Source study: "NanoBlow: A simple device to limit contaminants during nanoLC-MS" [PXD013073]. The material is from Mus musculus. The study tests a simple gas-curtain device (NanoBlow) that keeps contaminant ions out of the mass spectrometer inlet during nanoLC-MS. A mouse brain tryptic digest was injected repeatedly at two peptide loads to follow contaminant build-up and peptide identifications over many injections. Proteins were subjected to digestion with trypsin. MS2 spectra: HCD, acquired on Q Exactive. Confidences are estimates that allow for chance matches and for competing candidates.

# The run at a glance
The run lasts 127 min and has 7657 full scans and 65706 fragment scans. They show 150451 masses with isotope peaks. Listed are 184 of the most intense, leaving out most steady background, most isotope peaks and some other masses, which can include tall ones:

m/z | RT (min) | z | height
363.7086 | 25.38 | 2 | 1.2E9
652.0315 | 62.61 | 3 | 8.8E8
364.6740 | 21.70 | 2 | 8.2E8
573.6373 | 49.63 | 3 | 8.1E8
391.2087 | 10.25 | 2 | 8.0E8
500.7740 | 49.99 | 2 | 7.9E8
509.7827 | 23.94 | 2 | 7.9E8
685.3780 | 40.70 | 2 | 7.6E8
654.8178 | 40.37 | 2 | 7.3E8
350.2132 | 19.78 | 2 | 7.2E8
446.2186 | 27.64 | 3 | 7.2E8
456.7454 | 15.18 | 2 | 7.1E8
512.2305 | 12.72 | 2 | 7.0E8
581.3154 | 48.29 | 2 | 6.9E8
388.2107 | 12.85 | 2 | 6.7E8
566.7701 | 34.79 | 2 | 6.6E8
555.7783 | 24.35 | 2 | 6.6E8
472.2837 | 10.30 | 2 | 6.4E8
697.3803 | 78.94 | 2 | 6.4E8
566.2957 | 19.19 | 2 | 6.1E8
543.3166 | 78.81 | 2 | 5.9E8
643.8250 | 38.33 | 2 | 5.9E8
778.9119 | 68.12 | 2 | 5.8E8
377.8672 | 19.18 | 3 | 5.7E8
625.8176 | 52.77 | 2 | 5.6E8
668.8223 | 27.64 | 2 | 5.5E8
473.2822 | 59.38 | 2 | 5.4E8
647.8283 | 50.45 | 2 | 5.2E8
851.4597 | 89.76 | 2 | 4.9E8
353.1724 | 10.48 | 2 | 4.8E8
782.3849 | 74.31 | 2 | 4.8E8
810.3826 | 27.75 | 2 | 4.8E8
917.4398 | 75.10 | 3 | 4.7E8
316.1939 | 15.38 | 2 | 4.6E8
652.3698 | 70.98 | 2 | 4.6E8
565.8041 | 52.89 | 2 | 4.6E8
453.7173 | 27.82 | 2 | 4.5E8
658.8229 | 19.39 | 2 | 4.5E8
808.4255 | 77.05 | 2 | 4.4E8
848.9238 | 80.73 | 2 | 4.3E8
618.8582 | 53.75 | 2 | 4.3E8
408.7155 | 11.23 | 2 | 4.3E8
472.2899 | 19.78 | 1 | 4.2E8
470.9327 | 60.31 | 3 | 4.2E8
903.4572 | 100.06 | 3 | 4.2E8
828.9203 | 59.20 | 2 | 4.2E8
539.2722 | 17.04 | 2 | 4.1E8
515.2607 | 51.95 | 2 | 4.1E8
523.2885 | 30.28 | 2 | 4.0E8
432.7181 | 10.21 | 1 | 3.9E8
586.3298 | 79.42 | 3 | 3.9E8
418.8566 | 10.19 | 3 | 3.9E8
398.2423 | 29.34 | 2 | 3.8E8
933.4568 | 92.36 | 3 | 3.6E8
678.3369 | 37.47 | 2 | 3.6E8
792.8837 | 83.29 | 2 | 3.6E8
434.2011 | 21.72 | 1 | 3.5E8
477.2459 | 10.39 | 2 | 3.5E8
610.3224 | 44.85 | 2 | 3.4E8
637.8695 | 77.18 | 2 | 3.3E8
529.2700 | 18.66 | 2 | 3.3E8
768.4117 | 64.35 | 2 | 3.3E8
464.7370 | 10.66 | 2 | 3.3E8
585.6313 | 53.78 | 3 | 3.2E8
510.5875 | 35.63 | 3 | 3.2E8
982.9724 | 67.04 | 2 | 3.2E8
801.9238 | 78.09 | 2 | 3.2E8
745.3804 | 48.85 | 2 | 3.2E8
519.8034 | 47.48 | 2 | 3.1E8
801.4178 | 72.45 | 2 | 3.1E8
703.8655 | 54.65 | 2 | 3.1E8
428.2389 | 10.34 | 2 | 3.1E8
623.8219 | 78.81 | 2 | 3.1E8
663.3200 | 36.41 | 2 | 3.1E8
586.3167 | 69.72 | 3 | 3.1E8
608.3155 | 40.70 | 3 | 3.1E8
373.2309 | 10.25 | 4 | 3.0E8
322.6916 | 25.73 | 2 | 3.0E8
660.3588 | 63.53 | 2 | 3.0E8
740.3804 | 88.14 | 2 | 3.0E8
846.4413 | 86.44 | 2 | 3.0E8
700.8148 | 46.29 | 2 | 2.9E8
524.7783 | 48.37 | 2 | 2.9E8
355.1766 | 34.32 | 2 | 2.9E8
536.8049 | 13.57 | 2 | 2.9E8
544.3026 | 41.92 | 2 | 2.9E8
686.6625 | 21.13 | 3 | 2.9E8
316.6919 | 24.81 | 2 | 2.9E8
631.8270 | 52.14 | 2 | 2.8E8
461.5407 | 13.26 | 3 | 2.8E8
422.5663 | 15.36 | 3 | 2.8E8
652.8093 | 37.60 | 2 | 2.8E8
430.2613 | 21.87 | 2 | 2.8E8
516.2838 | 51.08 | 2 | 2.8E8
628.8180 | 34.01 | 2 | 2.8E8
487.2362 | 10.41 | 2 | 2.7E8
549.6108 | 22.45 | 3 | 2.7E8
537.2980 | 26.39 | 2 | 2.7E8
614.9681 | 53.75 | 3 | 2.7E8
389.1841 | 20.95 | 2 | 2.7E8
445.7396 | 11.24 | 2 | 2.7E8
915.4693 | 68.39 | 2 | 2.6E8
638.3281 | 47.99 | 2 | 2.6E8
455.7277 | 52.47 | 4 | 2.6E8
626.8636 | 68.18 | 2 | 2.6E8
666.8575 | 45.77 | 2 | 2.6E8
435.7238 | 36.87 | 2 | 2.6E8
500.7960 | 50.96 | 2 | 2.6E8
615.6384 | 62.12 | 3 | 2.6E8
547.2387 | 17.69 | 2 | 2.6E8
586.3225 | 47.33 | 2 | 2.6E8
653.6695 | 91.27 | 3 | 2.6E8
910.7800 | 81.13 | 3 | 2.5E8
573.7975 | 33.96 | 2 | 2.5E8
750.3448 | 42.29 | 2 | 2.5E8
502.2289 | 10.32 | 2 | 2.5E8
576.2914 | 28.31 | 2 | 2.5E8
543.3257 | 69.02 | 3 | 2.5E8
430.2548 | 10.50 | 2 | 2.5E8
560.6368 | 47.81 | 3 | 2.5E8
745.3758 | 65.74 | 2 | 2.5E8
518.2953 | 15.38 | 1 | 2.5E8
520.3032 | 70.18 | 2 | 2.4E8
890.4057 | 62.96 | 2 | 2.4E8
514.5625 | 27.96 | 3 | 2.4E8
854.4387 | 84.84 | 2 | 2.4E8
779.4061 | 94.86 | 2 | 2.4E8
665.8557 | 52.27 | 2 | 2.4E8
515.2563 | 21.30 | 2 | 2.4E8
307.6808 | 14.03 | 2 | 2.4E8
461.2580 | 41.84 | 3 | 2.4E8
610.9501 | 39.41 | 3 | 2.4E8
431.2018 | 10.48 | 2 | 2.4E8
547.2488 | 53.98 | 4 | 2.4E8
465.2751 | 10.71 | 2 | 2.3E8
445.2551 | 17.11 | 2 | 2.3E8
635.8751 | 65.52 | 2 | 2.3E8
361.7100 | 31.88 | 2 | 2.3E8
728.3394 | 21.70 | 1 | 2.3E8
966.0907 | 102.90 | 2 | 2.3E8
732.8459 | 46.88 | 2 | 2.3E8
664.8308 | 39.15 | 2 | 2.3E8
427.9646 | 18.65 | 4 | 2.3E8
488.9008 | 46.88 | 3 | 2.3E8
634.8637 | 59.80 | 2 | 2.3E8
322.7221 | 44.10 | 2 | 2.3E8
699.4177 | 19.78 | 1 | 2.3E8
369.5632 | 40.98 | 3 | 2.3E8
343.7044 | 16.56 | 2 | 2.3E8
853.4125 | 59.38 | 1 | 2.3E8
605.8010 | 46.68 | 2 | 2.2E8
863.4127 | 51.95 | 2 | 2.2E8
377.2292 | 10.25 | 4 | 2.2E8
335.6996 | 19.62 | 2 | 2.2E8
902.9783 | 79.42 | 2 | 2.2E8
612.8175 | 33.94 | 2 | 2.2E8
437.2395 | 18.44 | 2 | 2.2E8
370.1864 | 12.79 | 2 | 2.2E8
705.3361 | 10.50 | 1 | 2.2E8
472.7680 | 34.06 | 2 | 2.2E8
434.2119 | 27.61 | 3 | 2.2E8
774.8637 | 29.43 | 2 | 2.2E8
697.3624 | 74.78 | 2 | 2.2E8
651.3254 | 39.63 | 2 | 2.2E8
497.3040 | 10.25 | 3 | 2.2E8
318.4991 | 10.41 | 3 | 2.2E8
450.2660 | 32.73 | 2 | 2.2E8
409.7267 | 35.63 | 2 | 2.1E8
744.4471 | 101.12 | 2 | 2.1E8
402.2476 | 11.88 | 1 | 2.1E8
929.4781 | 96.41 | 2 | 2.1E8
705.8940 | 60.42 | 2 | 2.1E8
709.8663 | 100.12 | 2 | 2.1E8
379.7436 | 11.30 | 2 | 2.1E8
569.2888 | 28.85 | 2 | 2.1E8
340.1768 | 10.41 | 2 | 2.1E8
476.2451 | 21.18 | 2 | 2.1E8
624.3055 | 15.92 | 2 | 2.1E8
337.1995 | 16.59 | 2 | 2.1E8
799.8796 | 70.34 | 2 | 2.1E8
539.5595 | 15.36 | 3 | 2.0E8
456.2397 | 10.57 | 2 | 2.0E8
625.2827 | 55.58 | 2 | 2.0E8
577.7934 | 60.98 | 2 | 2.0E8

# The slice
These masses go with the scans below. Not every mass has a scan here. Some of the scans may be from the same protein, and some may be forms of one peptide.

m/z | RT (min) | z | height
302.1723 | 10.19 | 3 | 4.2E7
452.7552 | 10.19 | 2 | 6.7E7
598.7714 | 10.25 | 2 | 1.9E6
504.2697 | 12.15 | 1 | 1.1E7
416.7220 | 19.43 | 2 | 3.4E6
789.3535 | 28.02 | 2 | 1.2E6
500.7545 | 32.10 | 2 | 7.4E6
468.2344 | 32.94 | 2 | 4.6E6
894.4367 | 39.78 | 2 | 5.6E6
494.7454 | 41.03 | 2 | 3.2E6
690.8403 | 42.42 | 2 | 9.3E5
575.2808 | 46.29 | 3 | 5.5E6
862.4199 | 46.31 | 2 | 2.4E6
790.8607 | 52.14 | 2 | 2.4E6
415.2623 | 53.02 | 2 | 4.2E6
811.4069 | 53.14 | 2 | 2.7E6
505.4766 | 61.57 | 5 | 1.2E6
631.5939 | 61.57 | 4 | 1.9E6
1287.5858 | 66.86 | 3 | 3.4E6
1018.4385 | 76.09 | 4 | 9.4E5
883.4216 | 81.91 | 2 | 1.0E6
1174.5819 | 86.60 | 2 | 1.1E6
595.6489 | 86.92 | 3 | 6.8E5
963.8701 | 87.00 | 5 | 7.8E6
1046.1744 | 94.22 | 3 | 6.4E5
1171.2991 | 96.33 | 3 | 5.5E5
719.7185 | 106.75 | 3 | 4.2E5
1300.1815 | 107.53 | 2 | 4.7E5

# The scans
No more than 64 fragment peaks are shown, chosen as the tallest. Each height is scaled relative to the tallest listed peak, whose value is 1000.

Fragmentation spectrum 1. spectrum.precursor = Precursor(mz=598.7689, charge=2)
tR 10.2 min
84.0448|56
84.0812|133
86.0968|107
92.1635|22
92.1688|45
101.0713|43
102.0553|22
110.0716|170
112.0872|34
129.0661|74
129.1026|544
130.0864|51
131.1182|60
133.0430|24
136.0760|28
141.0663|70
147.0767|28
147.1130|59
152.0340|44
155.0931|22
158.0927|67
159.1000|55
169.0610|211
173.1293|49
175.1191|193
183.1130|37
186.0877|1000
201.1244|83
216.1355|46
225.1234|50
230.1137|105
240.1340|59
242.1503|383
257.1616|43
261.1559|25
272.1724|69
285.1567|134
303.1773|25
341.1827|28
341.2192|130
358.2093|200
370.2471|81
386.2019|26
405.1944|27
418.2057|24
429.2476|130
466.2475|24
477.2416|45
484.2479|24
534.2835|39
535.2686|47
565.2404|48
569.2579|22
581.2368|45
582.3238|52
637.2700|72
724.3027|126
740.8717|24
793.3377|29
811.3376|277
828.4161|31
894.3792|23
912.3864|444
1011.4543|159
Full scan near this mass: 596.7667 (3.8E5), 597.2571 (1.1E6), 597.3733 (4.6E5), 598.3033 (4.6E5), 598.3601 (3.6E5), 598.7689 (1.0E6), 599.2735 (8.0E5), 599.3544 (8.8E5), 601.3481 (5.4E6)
Proposed peptides:
* GQVTSSC[Carbamidomethyl]SSQR - confident, 99%
Protein: Glucose 1,6-bisphosphate synthase (Pgm2l1, Q8CAA7)
Marked peaks: {"84.0448": "immonium Q-NH3", "101.0713": "immonium Q", "112.0872": "immonium R-NH3", "133.0430": "immonium C(cam)", "158.0927": "a2+", "169.0610": "b2-NH3+", "173.1293": "int VT-CO", "175.1191": "y1+", "183.1130": "int VT-H2O", "186.0877": "b2+", "201.1244": "int VT", "257.1616": "a3+", "285.1567": "b3+", "303.1773": "y2+", "358.2093": "a4+", "386.2019": "b4+", "477.2416": "y4+", "637.2700": "y5+", "724.3027": "y6+", "811.3376": "y7+", "912.3864": "y8+", "1011.4543": "y9+"}

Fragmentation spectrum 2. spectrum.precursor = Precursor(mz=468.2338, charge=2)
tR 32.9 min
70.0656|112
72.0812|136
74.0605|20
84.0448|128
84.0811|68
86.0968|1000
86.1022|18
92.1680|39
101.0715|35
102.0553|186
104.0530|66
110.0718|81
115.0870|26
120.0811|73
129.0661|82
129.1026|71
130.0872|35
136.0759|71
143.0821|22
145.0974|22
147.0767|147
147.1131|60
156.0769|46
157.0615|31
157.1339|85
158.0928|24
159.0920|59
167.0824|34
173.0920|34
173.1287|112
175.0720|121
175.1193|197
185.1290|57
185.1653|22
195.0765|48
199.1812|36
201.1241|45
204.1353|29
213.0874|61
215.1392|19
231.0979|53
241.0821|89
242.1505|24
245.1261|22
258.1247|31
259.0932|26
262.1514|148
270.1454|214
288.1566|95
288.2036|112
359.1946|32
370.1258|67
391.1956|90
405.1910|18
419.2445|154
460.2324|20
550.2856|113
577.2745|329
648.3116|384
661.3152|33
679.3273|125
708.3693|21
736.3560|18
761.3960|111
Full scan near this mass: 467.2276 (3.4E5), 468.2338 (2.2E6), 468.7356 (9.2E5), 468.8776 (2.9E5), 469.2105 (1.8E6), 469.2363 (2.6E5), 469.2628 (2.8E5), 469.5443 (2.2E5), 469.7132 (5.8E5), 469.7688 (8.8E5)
Proposed peptides:
* SSLAWESR - confident, 99%
Protein: Chondroitin sulfate proteoglycan 5 (Cspg5, Q71M36)
Marked peaks: {"84.0448": "immonium E-H2O", "86.0968": "immonium L/I", "102.0553": "immonium E", "147.0767": "a2+", "157.0615": "b2-H2O+", "157.1339": "int LA-CO", "158.0928": "y1-NH3+", "159.0920": "immonium W", "173.1287": "int SL-CO", "175.0720": "b2+", "175.1193": "y1+", "185.1290": "int LA", "201.1241": "int SL", "245.1261": "y2-NH3+", "258.1247": "int AW", "262.1514": "y2+", "270.1454": "b3-H2O+", "288.1566": "b3+", "359.1946": "b4+", "391.1956": "y3+", "577.2745": "y4+", "648.3116": "y5+", "761.3960": "y6+"}

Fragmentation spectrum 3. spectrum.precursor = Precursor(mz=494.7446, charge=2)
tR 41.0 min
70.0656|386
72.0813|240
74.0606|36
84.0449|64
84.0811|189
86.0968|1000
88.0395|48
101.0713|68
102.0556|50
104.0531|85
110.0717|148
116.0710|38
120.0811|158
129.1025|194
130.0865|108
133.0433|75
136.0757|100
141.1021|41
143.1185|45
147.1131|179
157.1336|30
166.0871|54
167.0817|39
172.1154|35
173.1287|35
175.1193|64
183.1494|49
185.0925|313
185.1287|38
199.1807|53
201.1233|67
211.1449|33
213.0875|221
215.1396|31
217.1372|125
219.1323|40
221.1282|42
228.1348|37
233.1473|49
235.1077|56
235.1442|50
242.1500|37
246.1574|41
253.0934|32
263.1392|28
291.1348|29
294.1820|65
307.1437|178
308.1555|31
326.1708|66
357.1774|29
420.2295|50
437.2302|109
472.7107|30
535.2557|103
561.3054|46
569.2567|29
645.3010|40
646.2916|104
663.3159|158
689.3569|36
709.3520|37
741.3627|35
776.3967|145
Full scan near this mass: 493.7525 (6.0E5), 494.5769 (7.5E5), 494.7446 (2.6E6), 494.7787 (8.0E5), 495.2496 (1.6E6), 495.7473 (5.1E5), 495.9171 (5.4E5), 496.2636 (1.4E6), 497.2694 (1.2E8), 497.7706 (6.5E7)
Proposed peptides:
* DPLQDIC[Carbamidomethyl]K - confident, 99%
Protein: Glucose 1,6-bisphosphate synthase (Pgm2l1, Q8CAA7)
Marked peaks: {"70.0656": "immonium P", "84.0449": "immonium Q-NH3", "84.0811": "immonium K-NH3", "86.0968": "immonium L/I", "88.0395": "a1+", "101.0713": "immonium Q", "129.1025": "y1-H2O+", "130.0865": "y1-NH3+", "133.0433": "immonium C(cam)", "147.1131": "y1+", "183.1494": "int PL-CO", "185.0925": "a2+", "211.1449": "int PL", "213.0875": "b2+", "242.1500": "int LQ", "307.1437": "y2+", "326.1708": "b3+", "357.1774": "int LQD", "420.2295": "y3+", "437.2302": "y7++", "535.2557": "y4+", "569.2567": "b5+", "645.3010": "y5-H2O+", "646.2916": "y5-NH3+", "663.3159": "y5+", "776.3967": "y6+"}

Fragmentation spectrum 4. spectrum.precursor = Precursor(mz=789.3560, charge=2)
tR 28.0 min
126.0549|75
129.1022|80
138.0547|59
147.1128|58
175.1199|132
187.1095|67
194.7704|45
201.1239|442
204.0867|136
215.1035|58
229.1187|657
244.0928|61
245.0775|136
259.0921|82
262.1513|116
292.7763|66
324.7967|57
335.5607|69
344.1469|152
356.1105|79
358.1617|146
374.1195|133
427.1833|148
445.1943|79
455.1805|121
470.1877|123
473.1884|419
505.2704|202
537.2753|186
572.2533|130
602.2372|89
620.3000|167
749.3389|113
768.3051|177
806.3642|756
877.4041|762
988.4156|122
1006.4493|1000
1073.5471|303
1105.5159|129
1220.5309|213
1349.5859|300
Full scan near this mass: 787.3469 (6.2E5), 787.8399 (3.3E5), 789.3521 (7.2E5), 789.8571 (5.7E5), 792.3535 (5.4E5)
Proposed peptides:
* VEEDVEAGEDSGVSR - confident, 99%
Protein: Isoform 2 of 1-phosphatidylinositol 4,5-bisphosphate phosphodiesterase eta-2 (Plch2, A2AP18-2) (or a close relative)
Marked peaks: {"175.1199": "y1+", "187.1095": "int VS", "201.1239": "a2+", "215.1035": "int DV", "229.1187": "b2+", "245.0775": "int ED", "259.0921": "int EE", "262.1513": "y2+", "344.1469": "int EDV", "356.1105": "int EED-H2O", "358.1617": "b3+", "374.1195": "int EED", "445.1943": "a4+", "455.1805": "b4-H2O+", "473.1884": "b4+", "505.2704": "y5+", "572.2533": "b5+", "620.3000": "y6+", "749.3389": "y7+", "806.3642": "y8+", "877.4041": "y9+", "1006.4493": "y10+", "1105.5159": "y11+", "1220.5309": "y12+", "1349.5859": "y13+"}

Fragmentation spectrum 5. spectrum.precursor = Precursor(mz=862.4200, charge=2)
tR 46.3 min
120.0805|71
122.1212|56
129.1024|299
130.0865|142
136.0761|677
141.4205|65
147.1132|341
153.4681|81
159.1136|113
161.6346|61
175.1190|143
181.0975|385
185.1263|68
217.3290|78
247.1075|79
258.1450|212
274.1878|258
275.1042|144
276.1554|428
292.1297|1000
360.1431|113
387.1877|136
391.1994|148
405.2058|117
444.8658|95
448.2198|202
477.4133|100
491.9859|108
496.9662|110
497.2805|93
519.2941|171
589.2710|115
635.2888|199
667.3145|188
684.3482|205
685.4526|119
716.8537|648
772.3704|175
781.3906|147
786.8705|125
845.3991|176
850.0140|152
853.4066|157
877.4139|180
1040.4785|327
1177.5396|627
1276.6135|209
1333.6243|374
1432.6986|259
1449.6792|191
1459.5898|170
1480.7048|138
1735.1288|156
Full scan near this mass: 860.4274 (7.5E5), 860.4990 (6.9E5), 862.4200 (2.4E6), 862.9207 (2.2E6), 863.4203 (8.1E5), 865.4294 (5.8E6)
Proposed peptides:
* YQVGVHYELTEEEK - confident, 99%
Protein: Cytoplasmic dynein 1 heavy chain 1 (Dync1h1, Q9JHU4)
Marked peaks: {"129.1024": "y1-H2O+", "130.0865": "y1-NH3+", "136.0761": "immonium Y", "147.1132": "y1+", "258.1450": "y2-H2O+", "275.1042": "b2-NH3+", "276.1554": "y2+", "292.1297": "b2+", "360.1431": "int TEE", "387.1877": "y3-H2O+", "391.1994": "b3+", "448.2198": "b4+", "589.2710": "y9++", "635.2888": "y5+", "667.3145": "y11++", "684.3482": "b6+", "716.8537": "y12++", "772.3704": "y13-NH3++", "853.4066": "prec-H2O++", "877.4139": "y7+", "1040.4785": "y8+", "1177.5396": "y9+", "1276.6135": "y10+", "1333.6243": "y11+", "1432.6986": "y12+"}

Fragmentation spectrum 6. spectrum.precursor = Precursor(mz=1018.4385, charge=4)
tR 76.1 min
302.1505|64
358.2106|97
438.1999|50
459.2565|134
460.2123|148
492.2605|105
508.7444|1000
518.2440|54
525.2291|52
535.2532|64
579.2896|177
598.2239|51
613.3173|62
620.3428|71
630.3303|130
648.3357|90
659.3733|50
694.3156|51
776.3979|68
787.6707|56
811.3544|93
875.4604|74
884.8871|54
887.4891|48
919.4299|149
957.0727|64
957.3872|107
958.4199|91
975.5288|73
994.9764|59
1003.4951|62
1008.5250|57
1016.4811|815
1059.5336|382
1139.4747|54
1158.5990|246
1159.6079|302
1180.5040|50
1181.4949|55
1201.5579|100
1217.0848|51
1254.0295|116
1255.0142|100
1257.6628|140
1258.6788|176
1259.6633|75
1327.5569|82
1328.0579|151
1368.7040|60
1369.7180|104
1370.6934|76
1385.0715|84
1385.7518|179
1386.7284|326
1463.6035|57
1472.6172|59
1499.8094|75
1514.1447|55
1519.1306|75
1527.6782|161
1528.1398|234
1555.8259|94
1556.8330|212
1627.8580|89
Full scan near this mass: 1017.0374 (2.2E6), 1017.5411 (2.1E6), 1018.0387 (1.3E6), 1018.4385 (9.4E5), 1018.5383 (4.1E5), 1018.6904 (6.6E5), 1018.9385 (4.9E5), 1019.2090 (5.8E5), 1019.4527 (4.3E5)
Proposed peptides:
* DNSGSHGSPTSGMLHGVFFSC[Carbamidomethyl]NTEFN[Deamidated]TGQPPQDSPYGR - possible, 45%
* DNSGSHGSPTSGMLHGVFFSC[Carbamidomethyl]N[Deamidated]TEFNTGQPPQDSPYGR - unlikely, 35%
Too few site-determining ions to place the modification firmly.
Protein: Phytanoyl-CoA hydroxylase-interacting protein (Phyhip, Q8K0S0)
Marked peaks (first sequence): {"438.1999": "int PPQD", "460.2123": "y8++", "492.2605": "y4+", "508.7444": "y9++", "525.2291": "int PPQDS", "579.2896": "y5+", "598.2239": "b6+", "694.3156": "y6+", "811.3544": "b17++", "884.8871": "b18++", "919.4299": "y8+", "957.3872": "b27+++", "958.4199": "b19++", "1016.4811": "y9+", "1180.5040": "b23-H2O++", "1201.5579": "y11+", "1254.0295": "b24++", "1327.5569": "b25++", "1328.0579": "b25++ M+1", "1385.0715": "b26++", "1514.1447": "y27-NH3++", "1519.1306": "b29-H2O++", "1528.1398": "b29++"}

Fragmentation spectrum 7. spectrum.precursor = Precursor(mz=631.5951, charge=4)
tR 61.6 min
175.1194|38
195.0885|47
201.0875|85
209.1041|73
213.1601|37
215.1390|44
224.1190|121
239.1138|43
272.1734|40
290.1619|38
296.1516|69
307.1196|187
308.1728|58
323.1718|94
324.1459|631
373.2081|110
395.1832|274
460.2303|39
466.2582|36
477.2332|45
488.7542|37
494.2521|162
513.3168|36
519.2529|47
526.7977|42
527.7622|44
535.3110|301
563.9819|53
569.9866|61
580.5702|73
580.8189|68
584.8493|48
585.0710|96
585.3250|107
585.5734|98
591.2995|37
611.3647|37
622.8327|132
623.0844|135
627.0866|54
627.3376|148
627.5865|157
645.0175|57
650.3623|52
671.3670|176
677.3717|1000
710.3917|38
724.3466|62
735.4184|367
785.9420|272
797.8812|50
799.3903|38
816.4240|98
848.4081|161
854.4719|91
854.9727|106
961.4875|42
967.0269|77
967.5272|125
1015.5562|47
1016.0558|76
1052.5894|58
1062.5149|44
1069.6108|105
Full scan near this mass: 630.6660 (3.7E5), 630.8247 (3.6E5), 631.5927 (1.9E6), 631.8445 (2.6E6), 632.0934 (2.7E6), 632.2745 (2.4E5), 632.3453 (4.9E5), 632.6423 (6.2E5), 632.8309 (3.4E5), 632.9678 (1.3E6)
Proposed peptides:
* WHAVPPQHTLGMVPGSSISLRPR - confident, 99%
Protein: Chondroitin sulfate proteoglycan 5 (Cspg5, Q71M36)
Marked peaks: {"175.1194": "y1+", "209.1041": "int HA", "215.1390": "int TL", "239.1138": "int HT", "272.1734": "y2+", "296.1516": "b5++", "308.1728": "int HAV", "323.1718": "int PPQ", "324.1459": "b2+", "395.1832": "b3+", "460.2303": "int PPQH", "466.2582": "a4+", "477.2332": "b8++", "494.2521": "b4+", "519.2529": "b9-NH3++", "526.7977": "y10-NH3++", "527.7622": "b9++", "535.3110": "y10++", "569.9866": "y16+++", "584.8493": "y11++", "585.0710": "y22++++", "585.3250": "y22++++ M+1", "585.5734": "y22++++ M+2", "591.2995": "b5+", "611.3647": "y5-NH3+", "627.0866": "prec-H2O++++", "627.3376": "prec-NH3++++", "627.5865": "prec-NH3++++ M+1", "645.0175": "y18+++", "650.3623": "y12++", "677.3717": "y19+++", "710.3917": "y20+++", "735.4184": "y14++", "785.9420": "y15++", "799.3903": "b7-NH3+", "816.4240": "b7+", "854.4719": "y16++", "854.9727": "y16++ M+1", "967.0269": "y18++", "967.5272": "y18++ M+1", "1015.5562": "y19++", "1016.0558": "y19++ M+1", "1052.5894": "y10-NH3+", "1069.6108": "y10+"}

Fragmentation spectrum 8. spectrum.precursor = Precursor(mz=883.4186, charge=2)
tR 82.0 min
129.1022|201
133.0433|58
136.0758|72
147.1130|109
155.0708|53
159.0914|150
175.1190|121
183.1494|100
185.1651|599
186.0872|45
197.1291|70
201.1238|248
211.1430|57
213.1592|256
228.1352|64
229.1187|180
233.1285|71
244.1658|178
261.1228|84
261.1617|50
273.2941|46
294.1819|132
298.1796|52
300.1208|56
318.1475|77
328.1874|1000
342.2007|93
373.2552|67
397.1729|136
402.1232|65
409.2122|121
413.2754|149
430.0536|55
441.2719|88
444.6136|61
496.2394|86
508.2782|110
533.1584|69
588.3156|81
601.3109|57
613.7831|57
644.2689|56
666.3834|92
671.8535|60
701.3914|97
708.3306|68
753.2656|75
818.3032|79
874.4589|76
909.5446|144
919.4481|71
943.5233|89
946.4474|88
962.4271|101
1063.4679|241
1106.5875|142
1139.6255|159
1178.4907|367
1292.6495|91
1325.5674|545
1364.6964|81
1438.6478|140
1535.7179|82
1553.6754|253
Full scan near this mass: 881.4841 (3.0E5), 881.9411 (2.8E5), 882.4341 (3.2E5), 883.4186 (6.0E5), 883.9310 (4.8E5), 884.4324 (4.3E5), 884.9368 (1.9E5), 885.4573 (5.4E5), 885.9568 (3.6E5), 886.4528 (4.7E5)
Proposed peptides:
* VIDIFDTD[Dehydrated]GNGEVDFK - possible, 55%
* VIDIFDTDGNGE[Dehydrated]VDFK - unlikely, 30%
Too few site-determining ions to place the modification firmly.
Protein: Calcineurin subunit B type 1 (Ppp3r1, Q63810)
Marked peaks (first sequence): {"129.1022": "y1-H2O+", "147.1130": "y1+", "185.1651": "a2+", "201.1238": "int ID-CO", "213.1592": "b2+", "229.1187": "int ID", "261.1617": "int IF", "294.1819": "y2+", "328.1874": "b3+", "342.2007": "int IDI", "409.2122": "y3+", "413.2754": "a4+", "441.2719": "b4+", "508.2782": "y4+", "962.4271": "y9+", "1063.4679": "y10+", "1178.4907": "y11+", "1325.5674": "y12+", "1438.6478": "y13+", "1553.6754": "y14+"}

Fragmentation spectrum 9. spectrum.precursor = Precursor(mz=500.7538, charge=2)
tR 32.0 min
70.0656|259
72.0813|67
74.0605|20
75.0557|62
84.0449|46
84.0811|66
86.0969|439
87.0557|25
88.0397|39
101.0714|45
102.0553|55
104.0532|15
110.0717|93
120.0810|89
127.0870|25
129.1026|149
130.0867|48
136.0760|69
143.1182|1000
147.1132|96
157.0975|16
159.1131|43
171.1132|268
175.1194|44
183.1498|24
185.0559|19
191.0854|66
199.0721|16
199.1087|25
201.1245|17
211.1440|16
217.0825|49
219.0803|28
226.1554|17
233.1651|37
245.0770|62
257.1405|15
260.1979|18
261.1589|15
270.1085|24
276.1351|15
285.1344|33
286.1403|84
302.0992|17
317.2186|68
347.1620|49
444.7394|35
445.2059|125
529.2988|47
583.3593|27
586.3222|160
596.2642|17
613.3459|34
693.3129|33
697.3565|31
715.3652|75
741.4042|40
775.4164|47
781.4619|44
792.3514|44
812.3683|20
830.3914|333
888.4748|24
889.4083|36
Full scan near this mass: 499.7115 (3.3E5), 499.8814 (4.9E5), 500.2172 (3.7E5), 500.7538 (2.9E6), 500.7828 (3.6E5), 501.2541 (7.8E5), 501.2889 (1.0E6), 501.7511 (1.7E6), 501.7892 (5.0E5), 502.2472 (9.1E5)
Proposed peptides:
* GIDEGPDGLK - confident, 99%
Protein: Glycerol-3-phosphate dehydrogenase 1-like protein (Gpd1l, Q3ULJ0)
Marked peaks: {"70.0656": "immonium P", "84.0449": "immonium E-H2O", "84.0811": "immonium K-NH3", "86.0969": "immonium L/I", "88.0397": "immonium D", "102.0553": "immonium E", "129.1026": "y1-H2O+", "130.0867": "y1-NH3+", "143.1182": "a2+", "147.1132": "y1+", "171.1132": "b2+", "217.0825": "int DE-CO", "245.0770": "int DE", "260.1979": "y2+", "270.1085": "int GPD", "286.1403": "b3+", "302.0992": "int DEG", "317.2186": "y3+", "529.2988": "y5+", "586.3222": "y6+", "697.3565": "y7-H2O+", "715.3652": "y7+", "830.3914": "y8+"}

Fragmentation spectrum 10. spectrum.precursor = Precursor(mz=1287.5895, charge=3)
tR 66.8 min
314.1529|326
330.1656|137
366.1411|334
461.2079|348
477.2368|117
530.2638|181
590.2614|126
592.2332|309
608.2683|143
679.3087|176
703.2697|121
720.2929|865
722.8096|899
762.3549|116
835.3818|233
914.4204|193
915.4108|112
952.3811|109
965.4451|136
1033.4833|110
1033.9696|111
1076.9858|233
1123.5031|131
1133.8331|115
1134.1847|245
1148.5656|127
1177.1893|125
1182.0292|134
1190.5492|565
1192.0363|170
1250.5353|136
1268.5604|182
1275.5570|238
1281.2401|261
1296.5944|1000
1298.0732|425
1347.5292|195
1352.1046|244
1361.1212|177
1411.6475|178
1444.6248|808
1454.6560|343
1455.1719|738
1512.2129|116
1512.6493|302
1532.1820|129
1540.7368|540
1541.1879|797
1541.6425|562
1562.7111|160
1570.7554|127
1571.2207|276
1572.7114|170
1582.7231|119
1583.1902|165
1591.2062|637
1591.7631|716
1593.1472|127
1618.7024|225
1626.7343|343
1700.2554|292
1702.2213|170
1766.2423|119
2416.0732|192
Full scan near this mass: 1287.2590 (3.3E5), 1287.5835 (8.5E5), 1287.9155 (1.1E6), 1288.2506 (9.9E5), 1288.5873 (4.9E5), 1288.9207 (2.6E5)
Proposed peptides:
* MSLEFATGDSTQPN[Deamidated]GGLSHTGTPKPPGVQMDQPC[Carbamidomethyl]C[Carbamidomethyl]R with an M+1 precursor - probable, 90%
Protein: Endophilin-A1 (Sh3gl2, Q62420)
Marked peaks: {"314.1529": "b3-H2O+", "330.1656": "int SLE", "461.2079": "b4+", "477.2368": "int SLEF", "590.2614": "b5-H2O+", "592.2332": "y4+", "608.2683": "b5+", "679.3087": "b6+", "703.2697": "y5-NH3+", "720.2929": "y5+", "722.8096": "y12++", "762.3549": "b7-H2O+", "835.3818": "y14++", "914.4204": "y16++", "1033.4833": "y18++", "1076.9858": "y19++", "1182.0292": "y22-NH3++", "1190.5492": "y22++", "1250.5353": "b12-H2O+", "1268.5604": "b12+", "1281.2401": "prec-H2O+++", "1296.5944": "y24++", "1352.1046": "y25-NH3++", "1444.6248": "y12+", "1454.6560": "y27++", "1532.1820": "y29-NH3++", "1572.7114": "y13+", "1591.2062": "y30++", "1626.7343": "y31++", "1700.2554": "y32++", "2416.0732": "b24+"}

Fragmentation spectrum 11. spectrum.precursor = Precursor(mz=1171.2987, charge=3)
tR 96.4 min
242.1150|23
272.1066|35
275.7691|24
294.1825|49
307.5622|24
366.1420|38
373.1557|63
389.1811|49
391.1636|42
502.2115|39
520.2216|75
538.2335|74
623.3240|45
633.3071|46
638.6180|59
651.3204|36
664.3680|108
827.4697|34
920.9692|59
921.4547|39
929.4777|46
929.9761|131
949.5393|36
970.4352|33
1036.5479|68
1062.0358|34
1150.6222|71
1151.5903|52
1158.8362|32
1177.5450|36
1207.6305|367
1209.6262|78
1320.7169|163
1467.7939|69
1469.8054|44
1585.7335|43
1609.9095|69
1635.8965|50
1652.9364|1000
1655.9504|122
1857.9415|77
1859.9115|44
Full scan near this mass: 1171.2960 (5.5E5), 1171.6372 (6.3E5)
Proposed peptides: not identified

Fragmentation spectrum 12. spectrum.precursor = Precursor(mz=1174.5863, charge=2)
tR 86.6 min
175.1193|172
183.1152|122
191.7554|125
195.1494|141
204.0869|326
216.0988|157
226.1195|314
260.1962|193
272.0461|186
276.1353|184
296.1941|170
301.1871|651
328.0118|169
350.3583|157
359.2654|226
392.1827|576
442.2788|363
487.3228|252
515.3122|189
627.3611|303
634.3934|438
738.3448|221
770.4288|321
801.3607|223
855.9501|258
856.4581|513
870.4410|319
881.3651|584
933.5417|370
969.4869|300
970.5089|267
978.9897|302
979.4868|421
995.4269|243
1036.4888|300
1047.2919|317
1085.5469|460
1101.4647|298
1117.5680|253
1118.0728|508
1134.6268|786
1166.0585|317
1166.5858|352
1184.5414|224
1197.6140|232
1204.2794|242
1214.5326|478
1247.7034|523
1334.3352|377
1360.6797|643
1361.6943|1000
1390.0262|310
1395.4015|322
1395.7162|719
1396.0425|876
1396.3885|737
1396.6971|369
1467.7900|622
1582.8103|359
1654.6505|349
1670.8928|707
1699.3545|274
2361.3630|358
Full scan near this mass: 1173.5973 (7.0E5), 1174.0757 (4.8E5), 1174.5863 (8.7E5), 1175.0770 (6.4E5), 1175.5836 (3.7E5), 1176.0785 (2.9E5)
Proposed peptides:
* IYDMDKDGYISNGELFQVLK - confident, 99%
Protein: Calcineurin subunit B type 1 (Ppp3r1, Q63810)
Marked peaks: {"260.1962": "y2+", "359.2654": "y3+", "392.1827": "b3+", "487.3228": "y4+", "634.3934": "y5+", "855.9501": "y15++", "856.4581": "y15++ M+1", "881.3651": "b7+", "933.5417": "y8+", "978.9897": "y17++", "979.4868": "y17++ M+1", "1036.4888": "y18++", "1101.4647": "b9+", "1117.5680": "y10-NH3+", "1134.6268": "y10+", "1166.0585": "prec-NH3++", "1214.5326": "b10+", "1247.7034": "y11+", "1467.7900": "y13+", "1582.8103": "y14+"}

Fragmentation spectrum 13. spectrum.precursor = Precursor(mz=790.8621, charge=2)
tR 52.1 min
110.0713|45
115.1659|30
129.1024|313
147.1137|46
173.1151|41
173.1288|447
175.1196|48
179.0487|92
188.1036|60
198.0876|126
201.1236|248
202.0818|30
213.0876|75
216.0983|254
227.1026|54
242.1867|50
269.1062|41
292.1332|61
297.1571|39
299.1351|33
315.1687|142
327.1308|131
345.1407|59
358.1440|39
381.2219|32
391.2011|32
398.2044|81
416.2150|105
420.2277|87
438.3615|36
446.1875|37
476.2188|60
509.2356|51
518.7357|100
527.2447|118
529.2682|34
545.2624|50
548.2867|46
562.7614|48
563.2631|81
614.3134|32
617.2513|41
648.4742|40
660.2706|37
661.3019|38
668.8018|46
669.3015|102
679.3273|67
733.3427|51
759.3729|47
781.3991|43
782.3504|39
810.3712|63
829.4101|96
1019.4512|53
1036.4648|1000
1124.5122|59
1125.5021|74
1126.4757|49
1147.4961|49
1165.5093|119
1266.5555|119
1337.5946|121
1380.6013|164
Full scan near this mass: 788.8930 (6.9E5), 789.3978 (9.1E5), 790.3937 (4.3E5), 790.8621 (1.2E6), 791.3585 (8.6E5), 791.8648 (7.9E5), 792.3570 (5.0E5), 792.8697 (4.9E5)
Proposed peptides:
* TVNTEPEMMQC[Carbamidomethyl]LK - confident, 99%
Protein: Kinesin-like protein KIF21A (Kif21a, Q9QXL2)
Marked peaks: {"129.1024": "y1-H2O+", "147.1137": "y1+", "173.1288": "a2+", "188.1036": "int NT-CO", "198.0876": "int NT-H2O", "201.1236": "b2+", "216.0983": "int NT", "227.1026": "int EP", "242.1867": "y2-H2O+", "297.1571": "b3-H2O+", "315.1687": "b3+", "327.1308": "int NTE-H2O", "345.1407": "int NTE", "358.1440": "int PEM", "398.2044": "b4-H2O+", "416.2150": "b4+", "420.2277": "y3+", "518.7357": "y8++", "527.2447": "b5-H2O+", "545.2624": "b5+", "548.2867": "y4+", "679.3273": "y5+", "782.3504": "prec-NH3++", "810.3712": "y6+", "1036.4648": "y8+", "1147.4961": "y9-H2O+", "1165.5093": "y9+", "1266.5555": "y10+", "1380.6013": "y11+"}

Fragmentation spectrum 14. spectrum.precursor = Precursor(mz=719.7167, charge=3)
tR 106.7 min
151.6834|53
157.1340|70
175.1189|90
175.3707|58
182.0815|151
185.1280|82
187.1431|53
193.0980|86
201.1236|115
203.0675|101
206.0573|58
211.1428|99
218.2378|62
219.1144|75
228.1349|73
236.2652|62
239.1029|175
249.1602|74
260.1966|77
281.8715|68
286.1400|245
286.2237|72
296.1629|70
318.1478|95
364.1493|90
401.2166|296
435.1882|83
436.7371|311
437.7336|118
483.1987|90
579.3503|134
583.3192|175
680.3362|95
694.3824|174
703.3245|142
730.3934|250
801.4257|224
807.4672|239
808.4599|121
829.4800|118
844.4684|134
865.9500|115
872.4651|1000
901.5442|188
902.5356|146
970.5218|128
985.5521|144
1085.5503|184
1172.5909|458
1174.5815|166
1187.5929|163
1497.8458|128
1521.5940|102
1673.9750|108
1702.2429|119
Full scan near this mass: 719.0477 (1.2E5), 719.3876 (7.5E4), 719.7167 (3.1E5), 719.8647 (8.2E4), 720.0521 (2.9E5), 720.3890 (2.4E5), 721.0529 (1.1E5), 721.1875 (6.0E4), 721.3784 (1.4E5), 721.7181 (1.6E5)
Proposed peptides:
* SRPLEFAAISDYLDTFALK - confident, 99%
Protein: Sorting nexin-30 (Snx30, Q8CE50)
Marked peaks: {"157.1340": "int AI-CO", "185.1280": "int AI", "201.1236": "int IS", "203.0675": "int SD", "211.1428": "int PL", "219.1144": "int FA", "260.1966": "y2+", "364.1493": "int DTF", "401.2166": "b7++", "435.1882": "int DTFA", "436.7371": "b8++", "579.3503": "y5+", "583.3192": "b5+", "694.3824": "y6+", "730.3934": "b6+", "801.4257": "b7+", "807.4672": "y7+", "844.4684": "a8+", "872.4651": "b8+", "970.5218": "y8+", "985.5521": "b9+", "1085.5503": "y9+", "1172.5909": "y10+", "1187.5929": "b11+"}

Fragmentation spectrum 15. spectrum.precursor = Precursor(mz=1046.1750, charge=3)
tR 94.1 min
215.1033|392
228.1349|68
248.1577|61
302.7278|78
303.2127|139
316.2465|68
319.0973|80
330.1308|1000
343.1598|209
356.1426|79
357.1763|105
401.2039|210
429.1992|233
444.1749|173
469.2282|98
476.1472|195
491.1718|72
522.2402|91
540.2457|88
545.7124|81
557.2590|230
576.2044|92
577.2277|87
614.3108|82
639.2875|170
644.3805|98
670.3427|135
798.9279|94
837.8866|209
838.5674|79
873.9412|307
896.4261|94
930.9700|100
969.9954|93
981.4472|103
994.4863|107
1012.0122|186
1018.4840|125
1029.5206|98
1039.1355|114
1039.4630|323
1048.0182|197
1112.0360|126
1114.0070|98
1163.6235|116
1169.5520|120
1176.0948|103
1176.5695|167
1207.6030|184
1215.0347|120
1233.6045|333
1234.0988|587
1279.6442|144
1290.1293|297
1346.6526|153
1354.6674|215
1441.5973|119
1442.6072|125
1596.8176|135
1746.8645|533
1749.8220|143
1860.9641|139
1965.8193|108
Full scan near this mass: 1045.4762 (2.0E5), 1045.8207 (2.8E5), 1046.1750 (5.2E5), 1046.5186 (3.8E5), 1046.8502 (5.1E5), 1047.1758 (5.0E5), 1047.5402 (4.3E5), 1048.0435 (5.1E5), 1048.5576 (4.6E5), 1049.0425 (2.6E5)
Proposed peptides:
* DVDVQIDQ[Deamidated]EAYLPEEIAGGVEIYNGDRK - possible, 50%
* DVDVQIDQEAYLPEEIAGGVEIYNGDRK with an M+1 precursor - unlikely, 35%
The extra dalton could be deamidation or an isotope peak.
Protein: V-type proton ATPase subunit E 1 (Atp6v1e1, P50518)
Marked peaks (first sequence): {"215.1033": "b2+", "228.1349": "int VQ", "303.2127": "y2+", "330.1308": "b3+", "343.1598": "int DVQ", "357.1763": "int QID", "401.2039": "a4+", "429.1992": "b4+", "469.2282": "int LPEE", "557.2590": "b5+", "670.3427": "b6+", "873.9412": "y16++", "994.4863": "y8+", "1012.0122": "y18++", "1112.0360": "y20++", "1176.5695": "y21++", "1207.6030": "y11+", "1234.0988": "y22++", "1354.6674": "y24++", "1746.8645": "y16+"}

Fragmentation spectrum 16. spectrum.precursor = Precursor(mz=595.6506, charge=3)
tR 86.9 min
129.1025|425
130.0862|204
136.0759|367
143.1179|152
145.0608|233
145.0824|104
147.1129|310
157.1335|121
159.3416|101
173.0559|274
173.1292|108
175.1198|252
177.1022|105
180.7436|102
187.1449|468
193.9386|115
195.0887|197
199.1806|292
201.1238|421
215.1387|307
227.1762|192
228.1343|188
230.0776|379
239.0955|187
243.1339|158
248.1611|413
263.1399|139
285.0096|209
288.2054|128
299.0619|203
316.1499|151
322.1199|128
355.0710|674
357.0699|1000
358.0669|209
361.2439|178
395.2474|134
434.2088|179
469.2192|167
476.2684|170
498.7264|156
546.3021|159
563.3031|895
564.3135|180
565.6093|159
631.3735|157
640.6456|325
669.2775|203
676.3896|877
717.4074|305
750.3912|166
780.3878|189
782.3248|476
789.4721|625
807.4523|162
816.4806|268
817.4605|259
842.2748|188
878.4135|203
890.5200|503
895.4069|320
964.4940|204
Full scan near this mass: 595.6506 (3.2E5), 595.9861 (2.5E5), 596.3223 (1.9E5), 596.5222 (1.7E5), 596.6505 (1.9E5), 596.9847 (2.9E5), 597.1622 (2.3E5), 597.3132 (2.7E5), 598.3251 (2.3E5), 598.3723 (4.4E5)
Proposed peptides:
* N[Deamidated]GGLGHMNITLLSDITK - confident, 98%
Protein: Thioredoxin-dependent peroxide reductase, mitochondrial (Prdx3, P20108)
Marked peaks: {"129.1025": "y1-H2O+", "130.0862": "y1-NH3+", "145.0608": "a2+", "147.1129": "y1+", "173.0559": "b2+", "228.1343": "int GGL", "230.0776": "b3+", "248.1611": "y2+", "316.1499": "int LSD", "361.2439": "y3+", "476.2684": "y4+", "563.3031": "y5+", "676.3896": "y6+", "782.3248": "b8+", "789.4721": "y7+", "890.5200": "y8+", "895.4069": "b9+"}

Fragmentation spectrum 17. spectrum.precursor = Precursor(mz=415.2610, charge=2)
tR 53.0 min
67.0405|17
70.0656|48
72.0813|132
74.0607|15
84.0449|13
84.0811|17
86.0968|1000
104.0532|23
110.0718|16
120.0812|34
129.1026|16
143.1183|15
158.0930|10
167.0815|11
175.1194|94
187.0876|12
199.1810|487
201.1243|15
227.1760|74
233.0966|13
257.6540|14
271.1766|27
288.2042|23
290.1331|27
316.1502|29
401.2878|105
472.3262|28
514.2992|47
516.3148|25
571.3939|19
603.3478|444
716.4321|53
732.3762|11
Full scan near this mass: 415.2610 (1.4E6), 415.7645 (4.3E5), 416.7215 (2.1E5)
Proposed peptides:
* LISDIIR - possible, 60%
* IISDLIR - unlikely, 35%
The I/L forms fit the peaks equally well.
Protein: Glycerol-3-phosphate dehydrogenase 1-like protein (Gpd1l, Q3ULJ0) (or a close relative)
Marked peaks (first sequence): {"86.0968": "immonium L/I", "158.0930": "y1-NH3+", "175.1194": "y1+", "199.1810": "a2+", "201.1243": "int IS", "227.1760": "b2+", "271.1766": "y2-NH3+", "288.2042": "y2+", "316.1502": "int ISD", "401.2878": "y3+", "516.3148": "y4+", "603.3478": "y5+", "716.4321": "y6+"}

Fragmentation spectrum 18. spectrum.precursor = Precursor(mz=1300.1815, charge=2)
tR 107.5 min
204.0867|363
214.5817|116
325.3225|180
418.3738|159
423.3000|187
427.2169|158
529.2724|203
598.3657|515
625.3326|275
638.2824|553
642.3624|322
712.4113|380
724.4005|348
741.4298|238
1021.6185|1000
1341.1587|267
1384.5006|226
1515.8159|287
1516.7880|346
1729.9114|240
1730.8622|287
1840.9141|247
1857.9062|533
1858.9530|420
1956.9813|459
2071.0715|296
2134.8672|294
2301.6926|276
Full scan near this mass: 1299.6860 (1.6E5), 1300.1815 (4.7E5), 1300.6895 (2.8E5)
Proposed peptides:
* FGNPLLVQ[Deamidated]DVESYDPVLNPVLNR - unlikely, 25%
* FGNPLLVQDVESYDPVLNPVLNR with an M+1 precursor - unlikely, 5%
Protein: Cytoplasmic dynein 1 heavy chain 1 (Dync1h1, Q9JHU4), if the peptide is right
Marked peaks (first sequence): {"423.3000": "int PLLV", "529.2724": "b5+", "598.3657": "y5+", "625.3326": "b6-NH3+", "642.3624": "b6+", "712.4113": "y6+", "724.4005": "b7-NH3+", "741.4298": "b7+", "1021.6185": "y9+", "1840.9141": "y16-H2O+", "2071.0715": "y18+"}

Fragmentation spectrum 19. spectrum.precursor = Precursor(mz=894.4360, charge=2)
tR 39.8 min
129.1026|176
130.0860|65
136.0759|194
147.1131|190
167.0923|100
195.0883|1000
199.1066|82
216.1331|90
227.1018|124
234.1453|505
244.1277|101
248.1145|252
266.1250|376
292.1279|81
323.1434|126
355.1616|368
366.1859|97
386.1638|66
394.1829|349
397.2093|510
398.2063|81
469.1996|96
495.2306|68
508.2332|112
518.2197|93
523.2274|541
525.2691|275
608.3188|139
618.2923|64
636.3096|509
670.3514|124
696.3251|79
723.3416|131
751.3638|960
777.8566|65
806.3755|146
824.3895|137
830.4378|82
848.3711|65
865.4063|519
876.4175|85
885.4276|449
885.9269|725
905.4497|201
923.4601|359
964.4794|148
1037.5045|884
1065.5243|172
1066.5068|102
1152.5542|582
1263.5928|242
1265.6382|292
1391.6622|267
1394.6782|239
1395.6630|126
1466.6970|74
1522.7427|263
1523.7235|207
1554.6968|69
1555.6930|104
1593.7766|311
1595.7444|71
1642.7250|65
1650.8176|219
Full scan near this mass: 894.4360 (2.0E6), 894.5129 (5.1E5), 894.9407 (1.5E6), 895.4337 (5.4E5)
Proposed peptides:
* HGAGAEISTVNPEQYSK - confident, 99%
Protein: Phosphatidylinositol 5-phosphate 4-kinase type-2 beta (Pip4k2b, Q80XI4) (or a close relative)
Marked peaks: {"129.1026": "y1-H2O+", "130.0860": "y1-NH3+", "136.0759": "immonium Y", "147.1131": "y1+", "167.0923": "a2+", "195.0883": "b2+", "199.1066": "int PE-CO", "216.1331": "y2-H2O+", "227.1018": "int PE", "234.1453": "y2+", "248.1145": "b3-H2O+", "266.1250": "b3+", "292.1279": "int QY", "323.1434": "b4+", "355.1616": "int PEQ", "366.1859": "a5+", "394.1829": "b5+", "397.2093": "y3+", "495.2306": "a6+", "523.2274": "b6+", "525.2691": "y4+", "608.3188": "a7+", "618.2923": "b7-H2O+", "636.3096": "b7+", "696.3251": "b14++", "723.3416": "b8+", "751.3638": "y6+", "777.8566": "b15++", "806.3755": "b9-H2O+", "824.3895": "b9+", "848.3711": "y7-NH3+", "865.4063": "y7+", "885.4276": "prec-H2O++", "885.9269": "prec-NH3++", "905.4497": "b10-H2O+", "923.4601": "b10+", "964.4794": "y8+", "1037.5045": "b11+", "1065.5243": "y9+", "1152.5542": "y10+", "1263.5928": "b13+", "1265.6382": "y11+", "1391.6622": "b14+", "1394.6782": "y12+", "1522.7427": "y14+", "1593.7766": "y15+", "1650.8176": "y16+"}

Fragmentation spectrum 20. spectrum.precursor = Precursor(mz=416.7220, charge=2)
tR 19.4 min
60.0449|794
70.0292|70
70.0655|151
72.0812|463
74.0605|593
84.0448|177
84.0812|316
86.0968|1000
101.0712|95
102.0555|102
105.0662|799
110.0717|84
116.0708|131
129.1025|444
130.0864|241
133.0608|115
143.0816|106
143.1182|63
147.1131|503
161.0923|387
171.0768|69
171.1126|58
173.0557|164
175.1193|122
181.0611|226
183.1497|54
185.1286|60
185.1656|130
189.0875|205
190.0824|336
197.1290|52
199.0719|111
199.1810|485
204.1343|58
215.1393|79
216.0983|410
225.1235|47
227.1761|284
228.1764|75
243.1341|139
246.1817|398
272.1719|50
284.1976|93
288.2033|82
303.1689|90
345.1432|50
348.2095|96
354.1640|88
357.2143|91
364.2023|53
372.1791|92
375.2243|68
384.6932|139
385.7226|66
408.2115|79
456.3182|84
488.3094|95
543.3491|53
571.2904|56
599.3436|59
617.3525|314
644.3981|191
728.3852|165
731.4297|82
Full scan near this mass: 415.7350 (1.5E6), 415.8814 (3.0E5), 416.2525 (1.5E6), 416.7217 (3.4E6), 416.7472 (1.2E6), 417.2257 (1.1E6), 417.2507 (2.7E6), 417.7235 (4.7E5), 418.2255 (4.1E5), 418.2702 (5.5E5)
Proposed peptides:
* SQELEVK - probable, 90%
Protein: Cytoplasmic dynein 1 heavy chain 1 (Dync1h1, Q9JHU4)
Marked peaks: {"60.0449": "a1+", "72.0812": "immonium V", "84.0448": "immonium E-H2O", "84.0812": "immonium K-NH3", "86.0968": "immonium L/I", "101.0712": "immonium Q", "102.0555": "immonium E", "129.1025": "y1-H2O+", "130.0864": "y1-NH3+", "147.1131": "y1+", "199.0719": "b2-NH3+", "216.0983": "b2+", "246.1817": "y2+", "345.1432": "b3+", "354.1640": "int ELE-H2O", "357.2143": "y3-H2O+", "364.2023": "y6-H2O++", "372.1791": "int ELE", "375.2243": "y3+", "408.2115": "prec-NH3++", "488.3094": "y4+", "599.3436": "y5-H2O+", "617.3525": "y5+", "728.3852": "y6-NH3+"}

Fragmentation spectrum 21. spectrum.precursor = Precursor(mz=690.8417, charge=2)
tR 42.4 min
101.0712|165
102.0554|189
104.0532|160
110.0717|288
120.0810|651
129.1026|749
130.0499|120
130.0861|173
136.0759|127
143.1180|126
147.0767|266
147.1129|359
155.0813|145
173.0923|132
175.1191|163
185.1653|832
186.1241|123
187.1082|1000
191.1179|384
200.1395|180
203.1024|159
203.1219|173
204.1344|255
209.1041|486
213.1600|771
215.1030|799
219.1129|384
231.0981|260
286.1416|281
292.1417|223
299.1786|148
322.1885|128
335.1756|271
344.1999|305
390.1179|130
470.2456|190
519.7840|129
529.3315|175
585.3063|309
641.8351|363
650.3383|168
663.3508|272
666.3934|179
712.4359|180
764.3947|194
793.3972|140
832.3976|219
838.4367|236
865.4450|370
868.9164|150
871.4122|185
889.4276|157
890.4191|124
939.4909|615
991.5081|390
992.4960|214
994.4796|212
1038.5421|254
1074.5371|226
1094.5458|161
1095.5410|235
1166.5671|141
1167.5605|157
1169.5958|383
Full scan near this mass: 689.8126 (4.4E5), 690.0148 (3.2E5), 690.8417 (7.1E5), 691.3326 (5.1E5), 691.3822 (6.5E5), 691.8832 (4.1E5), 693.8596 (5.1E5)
Proposed peptides:
* DVATETTGTGIMGK - confident, 99%
Protein: Inositol polyphosphate 5-phosphatase OCRL (Ocrl, Q6NVF0)
Marked peaks: {"102.0554": "immonium E", "104.0532": "immonium M", "129.1026": "y1-H2O+", "130.0861": "y1-NH3+", "147.1129": "y1+", "186.1241": "y2-H2O+", "187.1082": "a2+", "204.1344": "y2+", "215.1030": "b2+", "286.1416": "b3+", "335.1756": "y3+", "663.3508": "y7+", "764.3947": "y8+", "865.4450": "y9+", "994.4796": "y10+", "1095.5410": "y11+", "1166.5671": "y12+", "1167.5605": "y12+ M+1"}

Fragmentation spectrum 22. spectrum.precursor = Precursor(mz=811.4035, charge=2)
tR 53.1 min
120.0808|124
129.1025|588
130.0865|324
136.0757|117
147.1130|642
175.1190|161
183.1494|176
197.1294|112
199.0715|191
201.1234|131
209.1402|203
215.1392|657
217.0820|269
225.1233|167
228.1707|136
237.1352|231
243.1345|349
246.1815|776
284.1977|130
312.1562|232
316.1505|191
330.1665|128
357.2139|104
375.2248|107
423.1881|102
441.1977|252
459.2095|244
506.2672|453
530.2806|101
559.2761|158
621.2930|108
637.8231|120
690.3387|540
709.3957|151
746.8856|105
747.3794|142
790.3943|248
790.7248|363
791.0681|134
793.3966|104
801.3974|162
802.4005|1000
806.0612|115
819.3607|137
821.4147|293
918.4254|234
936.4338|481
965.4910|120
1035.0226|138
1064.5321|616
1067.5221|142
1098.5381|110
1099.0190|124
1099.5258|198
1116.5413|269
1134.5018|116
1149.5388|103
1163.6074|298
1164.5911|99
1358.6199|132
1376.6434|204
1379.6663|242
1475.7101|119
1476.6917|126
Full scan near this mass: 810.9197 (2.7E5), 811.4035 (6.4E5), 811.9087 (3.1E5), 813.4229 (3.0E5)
Proposed peptides:
* ELSEVKDSLDMEVK - confident, 99%
Protein: Endophilin-A1 (Sh3gl2, Q62420)
Marked peaks: {"129.1025": "y1-H2O+", "130.0865": "y1-NH3+", "147.1130": "y1+", "199.0715": "int SE-H2O", "201.1234": "int LS", "215.1392": "a2+", "217.0820": "int SE", "225.1233": "b2-H2O+", "228.1707": "y2-H2O+", "243.1345": "b2+", "246.1815": "y2+", "312.1562": "b3-H2O+", "316.1505": "int SEV", "330.1665": "b3+", "357.2139": "y3-H2O+", "375.2248": "y3+", "441.1977": "b4-H2O+", "459.2095": "b4+", "506.2672": "y4+", "621.2930": "y5+", "637.8231": "y11-H2O++", "690.3387": "y12++", "746.8856": "y13++", "801.3974": "b7+", "802.4005": "prec-H2O++", "821.4147": "y7+", "918.4254": "y8-H2O+", "936.4338": "y8+", "1064.5321": "y9+", "1098.5381": "b10-H2O+", "1099.5258": "b10-NH3+", "1116.5413": "b10+", "1163.6074": "y10+", "1358.6199": "b12-H2O+", "1376.6434": "b12+", "1379.6663": "y12+", "1475.7101": "b13+"}

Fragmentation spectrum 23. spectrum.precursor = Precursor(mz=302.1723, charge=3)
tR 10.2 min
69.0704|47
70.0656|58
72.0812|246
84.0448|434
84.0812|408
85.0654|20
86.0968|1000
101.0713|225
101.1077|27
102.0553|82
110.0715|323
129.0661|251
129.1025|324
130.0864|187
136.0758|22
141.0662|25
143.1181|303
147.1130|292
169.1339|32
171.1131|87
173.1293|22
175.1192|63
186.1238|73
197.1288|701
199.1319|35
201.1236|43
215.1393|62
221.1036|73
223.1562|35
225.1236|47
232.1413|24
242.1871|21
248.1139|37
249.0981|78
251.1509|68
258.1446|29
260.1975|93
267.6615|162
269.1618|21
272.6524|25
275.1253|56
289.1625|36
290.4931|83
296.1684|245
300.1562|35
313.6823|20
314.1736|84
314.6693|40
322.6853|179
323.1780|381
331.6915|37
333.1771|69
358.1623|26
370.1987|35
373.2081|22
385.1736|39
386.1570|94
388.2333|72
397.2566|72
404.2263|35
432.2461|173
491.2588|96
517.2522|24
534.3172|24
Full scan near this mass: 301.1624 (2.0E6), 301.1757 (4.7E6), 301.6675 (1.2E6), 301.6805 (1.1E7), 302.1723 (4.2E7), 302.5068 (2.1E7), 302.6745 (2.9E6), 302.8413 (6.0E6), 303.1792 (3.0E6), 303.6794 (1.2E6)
Proposed peptides:
* EIQHHLK - confident, 98%
Protein: Endophilin-A1 (Sh3gl2, Q62420) (or a close relative)
Marked peaks: {"84.0448": "immonium E-H2O", "84.0812": "immonium K-NH3", "86.0968": "immonium L/I", "101.0713": "immonium Q", "101.1077": "immonium K", "102.0553": "a1+", "110.0715": "immonium H", "129.1025": "y1-H2O+", "130.0864": "y1-NH3+", "147.1130": "y1+", "199.1319": "y3++", "215.1393": "a2+", "225.1236": "b2-H2O+", "242.1871": "y2-H2O+", "260.1975": "y2+", "267.6615": "y4++", "296.1684": "prec-H2O+++", "323.1780": "y5-NH3++", "331.6915": "y5++", "388.2333": "y6++", "397.2566": "y3+", "534.3172": "y4+"}

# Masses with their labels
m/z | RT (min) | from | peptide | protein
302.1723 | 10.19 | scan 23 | EIQHHLK | Sh3gl2 (or a close relative)
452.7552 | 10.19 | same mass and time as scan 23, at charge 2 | EIQHHLK | Sh3gl2 (or a close relative)
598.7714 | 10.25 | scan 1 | GQVTSSC[Carbamidomethyl]SSQR | Pgm2l1
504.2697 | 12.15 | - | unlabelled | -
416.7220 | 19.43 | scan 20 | SQELEVK | Dync1h1
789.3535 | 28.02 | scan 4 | VEEDVEAGEDSGVSR | Plch2 (or a close relative)
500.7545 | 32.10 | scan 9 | GIDEGPDGLK | Gpd1l
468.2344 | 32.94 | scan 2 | SSLAWESR | Cspg5
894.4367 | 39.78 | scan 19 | HGAGAEISTVNPEQYSK | Pip4k2b (or a close relative)
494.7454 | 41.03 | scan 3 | DPLQDIC[Carbamidomethyl]K | Pgm2l1
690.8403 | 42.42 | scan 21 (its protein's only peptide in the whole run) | DVATETTGTGIMGK | Ocrl (rests on one peptide)
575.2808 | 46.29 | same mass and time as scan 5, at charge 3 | YQVGVHYELTEEEK | Dync1h1
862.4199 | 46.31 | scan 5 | YQVGVHYELTEEEK | Dync1h1
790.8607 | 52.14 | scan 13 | TVNTEPEMMQC[Carbamidomethyl]LK | Kif21a
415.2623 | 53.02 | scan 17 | LISDIIR (I or L uncertain) | Gpd1l (or a close relative)
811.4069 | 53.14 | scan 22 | ELSEVKDSLDMEVK | Sh3gl2
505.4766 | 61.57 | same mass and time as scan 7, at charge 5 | WHAVPPQHTLGMVPGSSISLRPR | Cspg5
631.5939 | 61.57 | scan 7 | WHAVPPQHTLGMVPGSSISLRPR | Cspg5
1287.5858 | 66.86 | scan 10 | MSLEFATGDSTQPN[Deamidated]GGLSHTGTPKPPGVQMDQPC[Carbamidomethyl]C[Carbamidomethyl]R with an M+1 precursor | Sh3gl2
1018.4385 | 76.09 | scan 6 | DNSGSHGSPTSGMLHGVFFSC[Carbamidomethyl]NTEFN[Deamidated]TGQPPQDSPYGR (site uncertain) | Phyhip
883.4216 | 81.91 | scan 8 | VIDIFDTD[Dehydrated]GNGEVDFK (site uncertain) | Ppp3r1
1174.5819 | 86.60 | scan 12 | IYDMDKDGYISNGELFQVLK | Ppp3r1
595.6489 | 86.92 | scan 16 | N[Deamidated]GGLGHMNITLLSDITK | Prdx3
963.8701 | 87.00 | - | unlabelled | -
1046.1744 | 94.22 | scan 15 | DVDVQIDQ[Deamidated]EAYLPEEIAGGVEIYNGDRK (uncertain) | Atp6v1e1
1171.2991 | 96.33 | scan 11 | unlabelled | -
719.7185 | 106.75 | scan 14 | SRPLEFAAISDYLDTFALK | Snx30
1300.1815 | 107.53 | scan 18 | FGNPLLVQ[Deamidated]DVESYDPVLNPVLNR (only a guess) | Dync1h1, if the peptide is right

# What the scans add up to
- Scans 1 and 3: 2 peptides of Glucose 1,6-bisphosphate synthase (Pgm2l1, Q8CAA7). These scans cover residues 119-129 and 230-237 of its 621 residues.
- Scans 2 and 7: 2 peptides of Chondroitin sulfate proteoglycan 5 (Cspg5, Q71M36). These scans cover residues 48-55 and 320-342 of its 566 residues.
- Scans 5 and 20: 2 peptides of Cytoplasmic dynein 1 heavy chain 1 (Dync1h1, Q9JHU4). These scans cover residues 1002-1015 and 3224-3230 of its 4644 residues. Scan 18 may belong here too.
- Scans 8 and 12: 2 peptides of Calcineurin subunit B type 1 (Ppp3r1, Q63810). These scans cover residues 58-73 and 98-117 of its 170 residues.
- Scans 9 and 17: 2 peptides of Glycerol-3-phosphate dehydrogenase 1-like protein (Gpd1l, Q3ULJ0). These scans cover residues 123-139 of its 351 residues. 1 of the peptides could also come from a close relative.
- Scans 10, 22 and 23: 3 peptides of Endophilin-A1 (Sh3gl2, Q62420). These scans cover residues 123-136, 153-159 and 261-296 of its 352 residues. 1 of the peptides could also come from a close relative.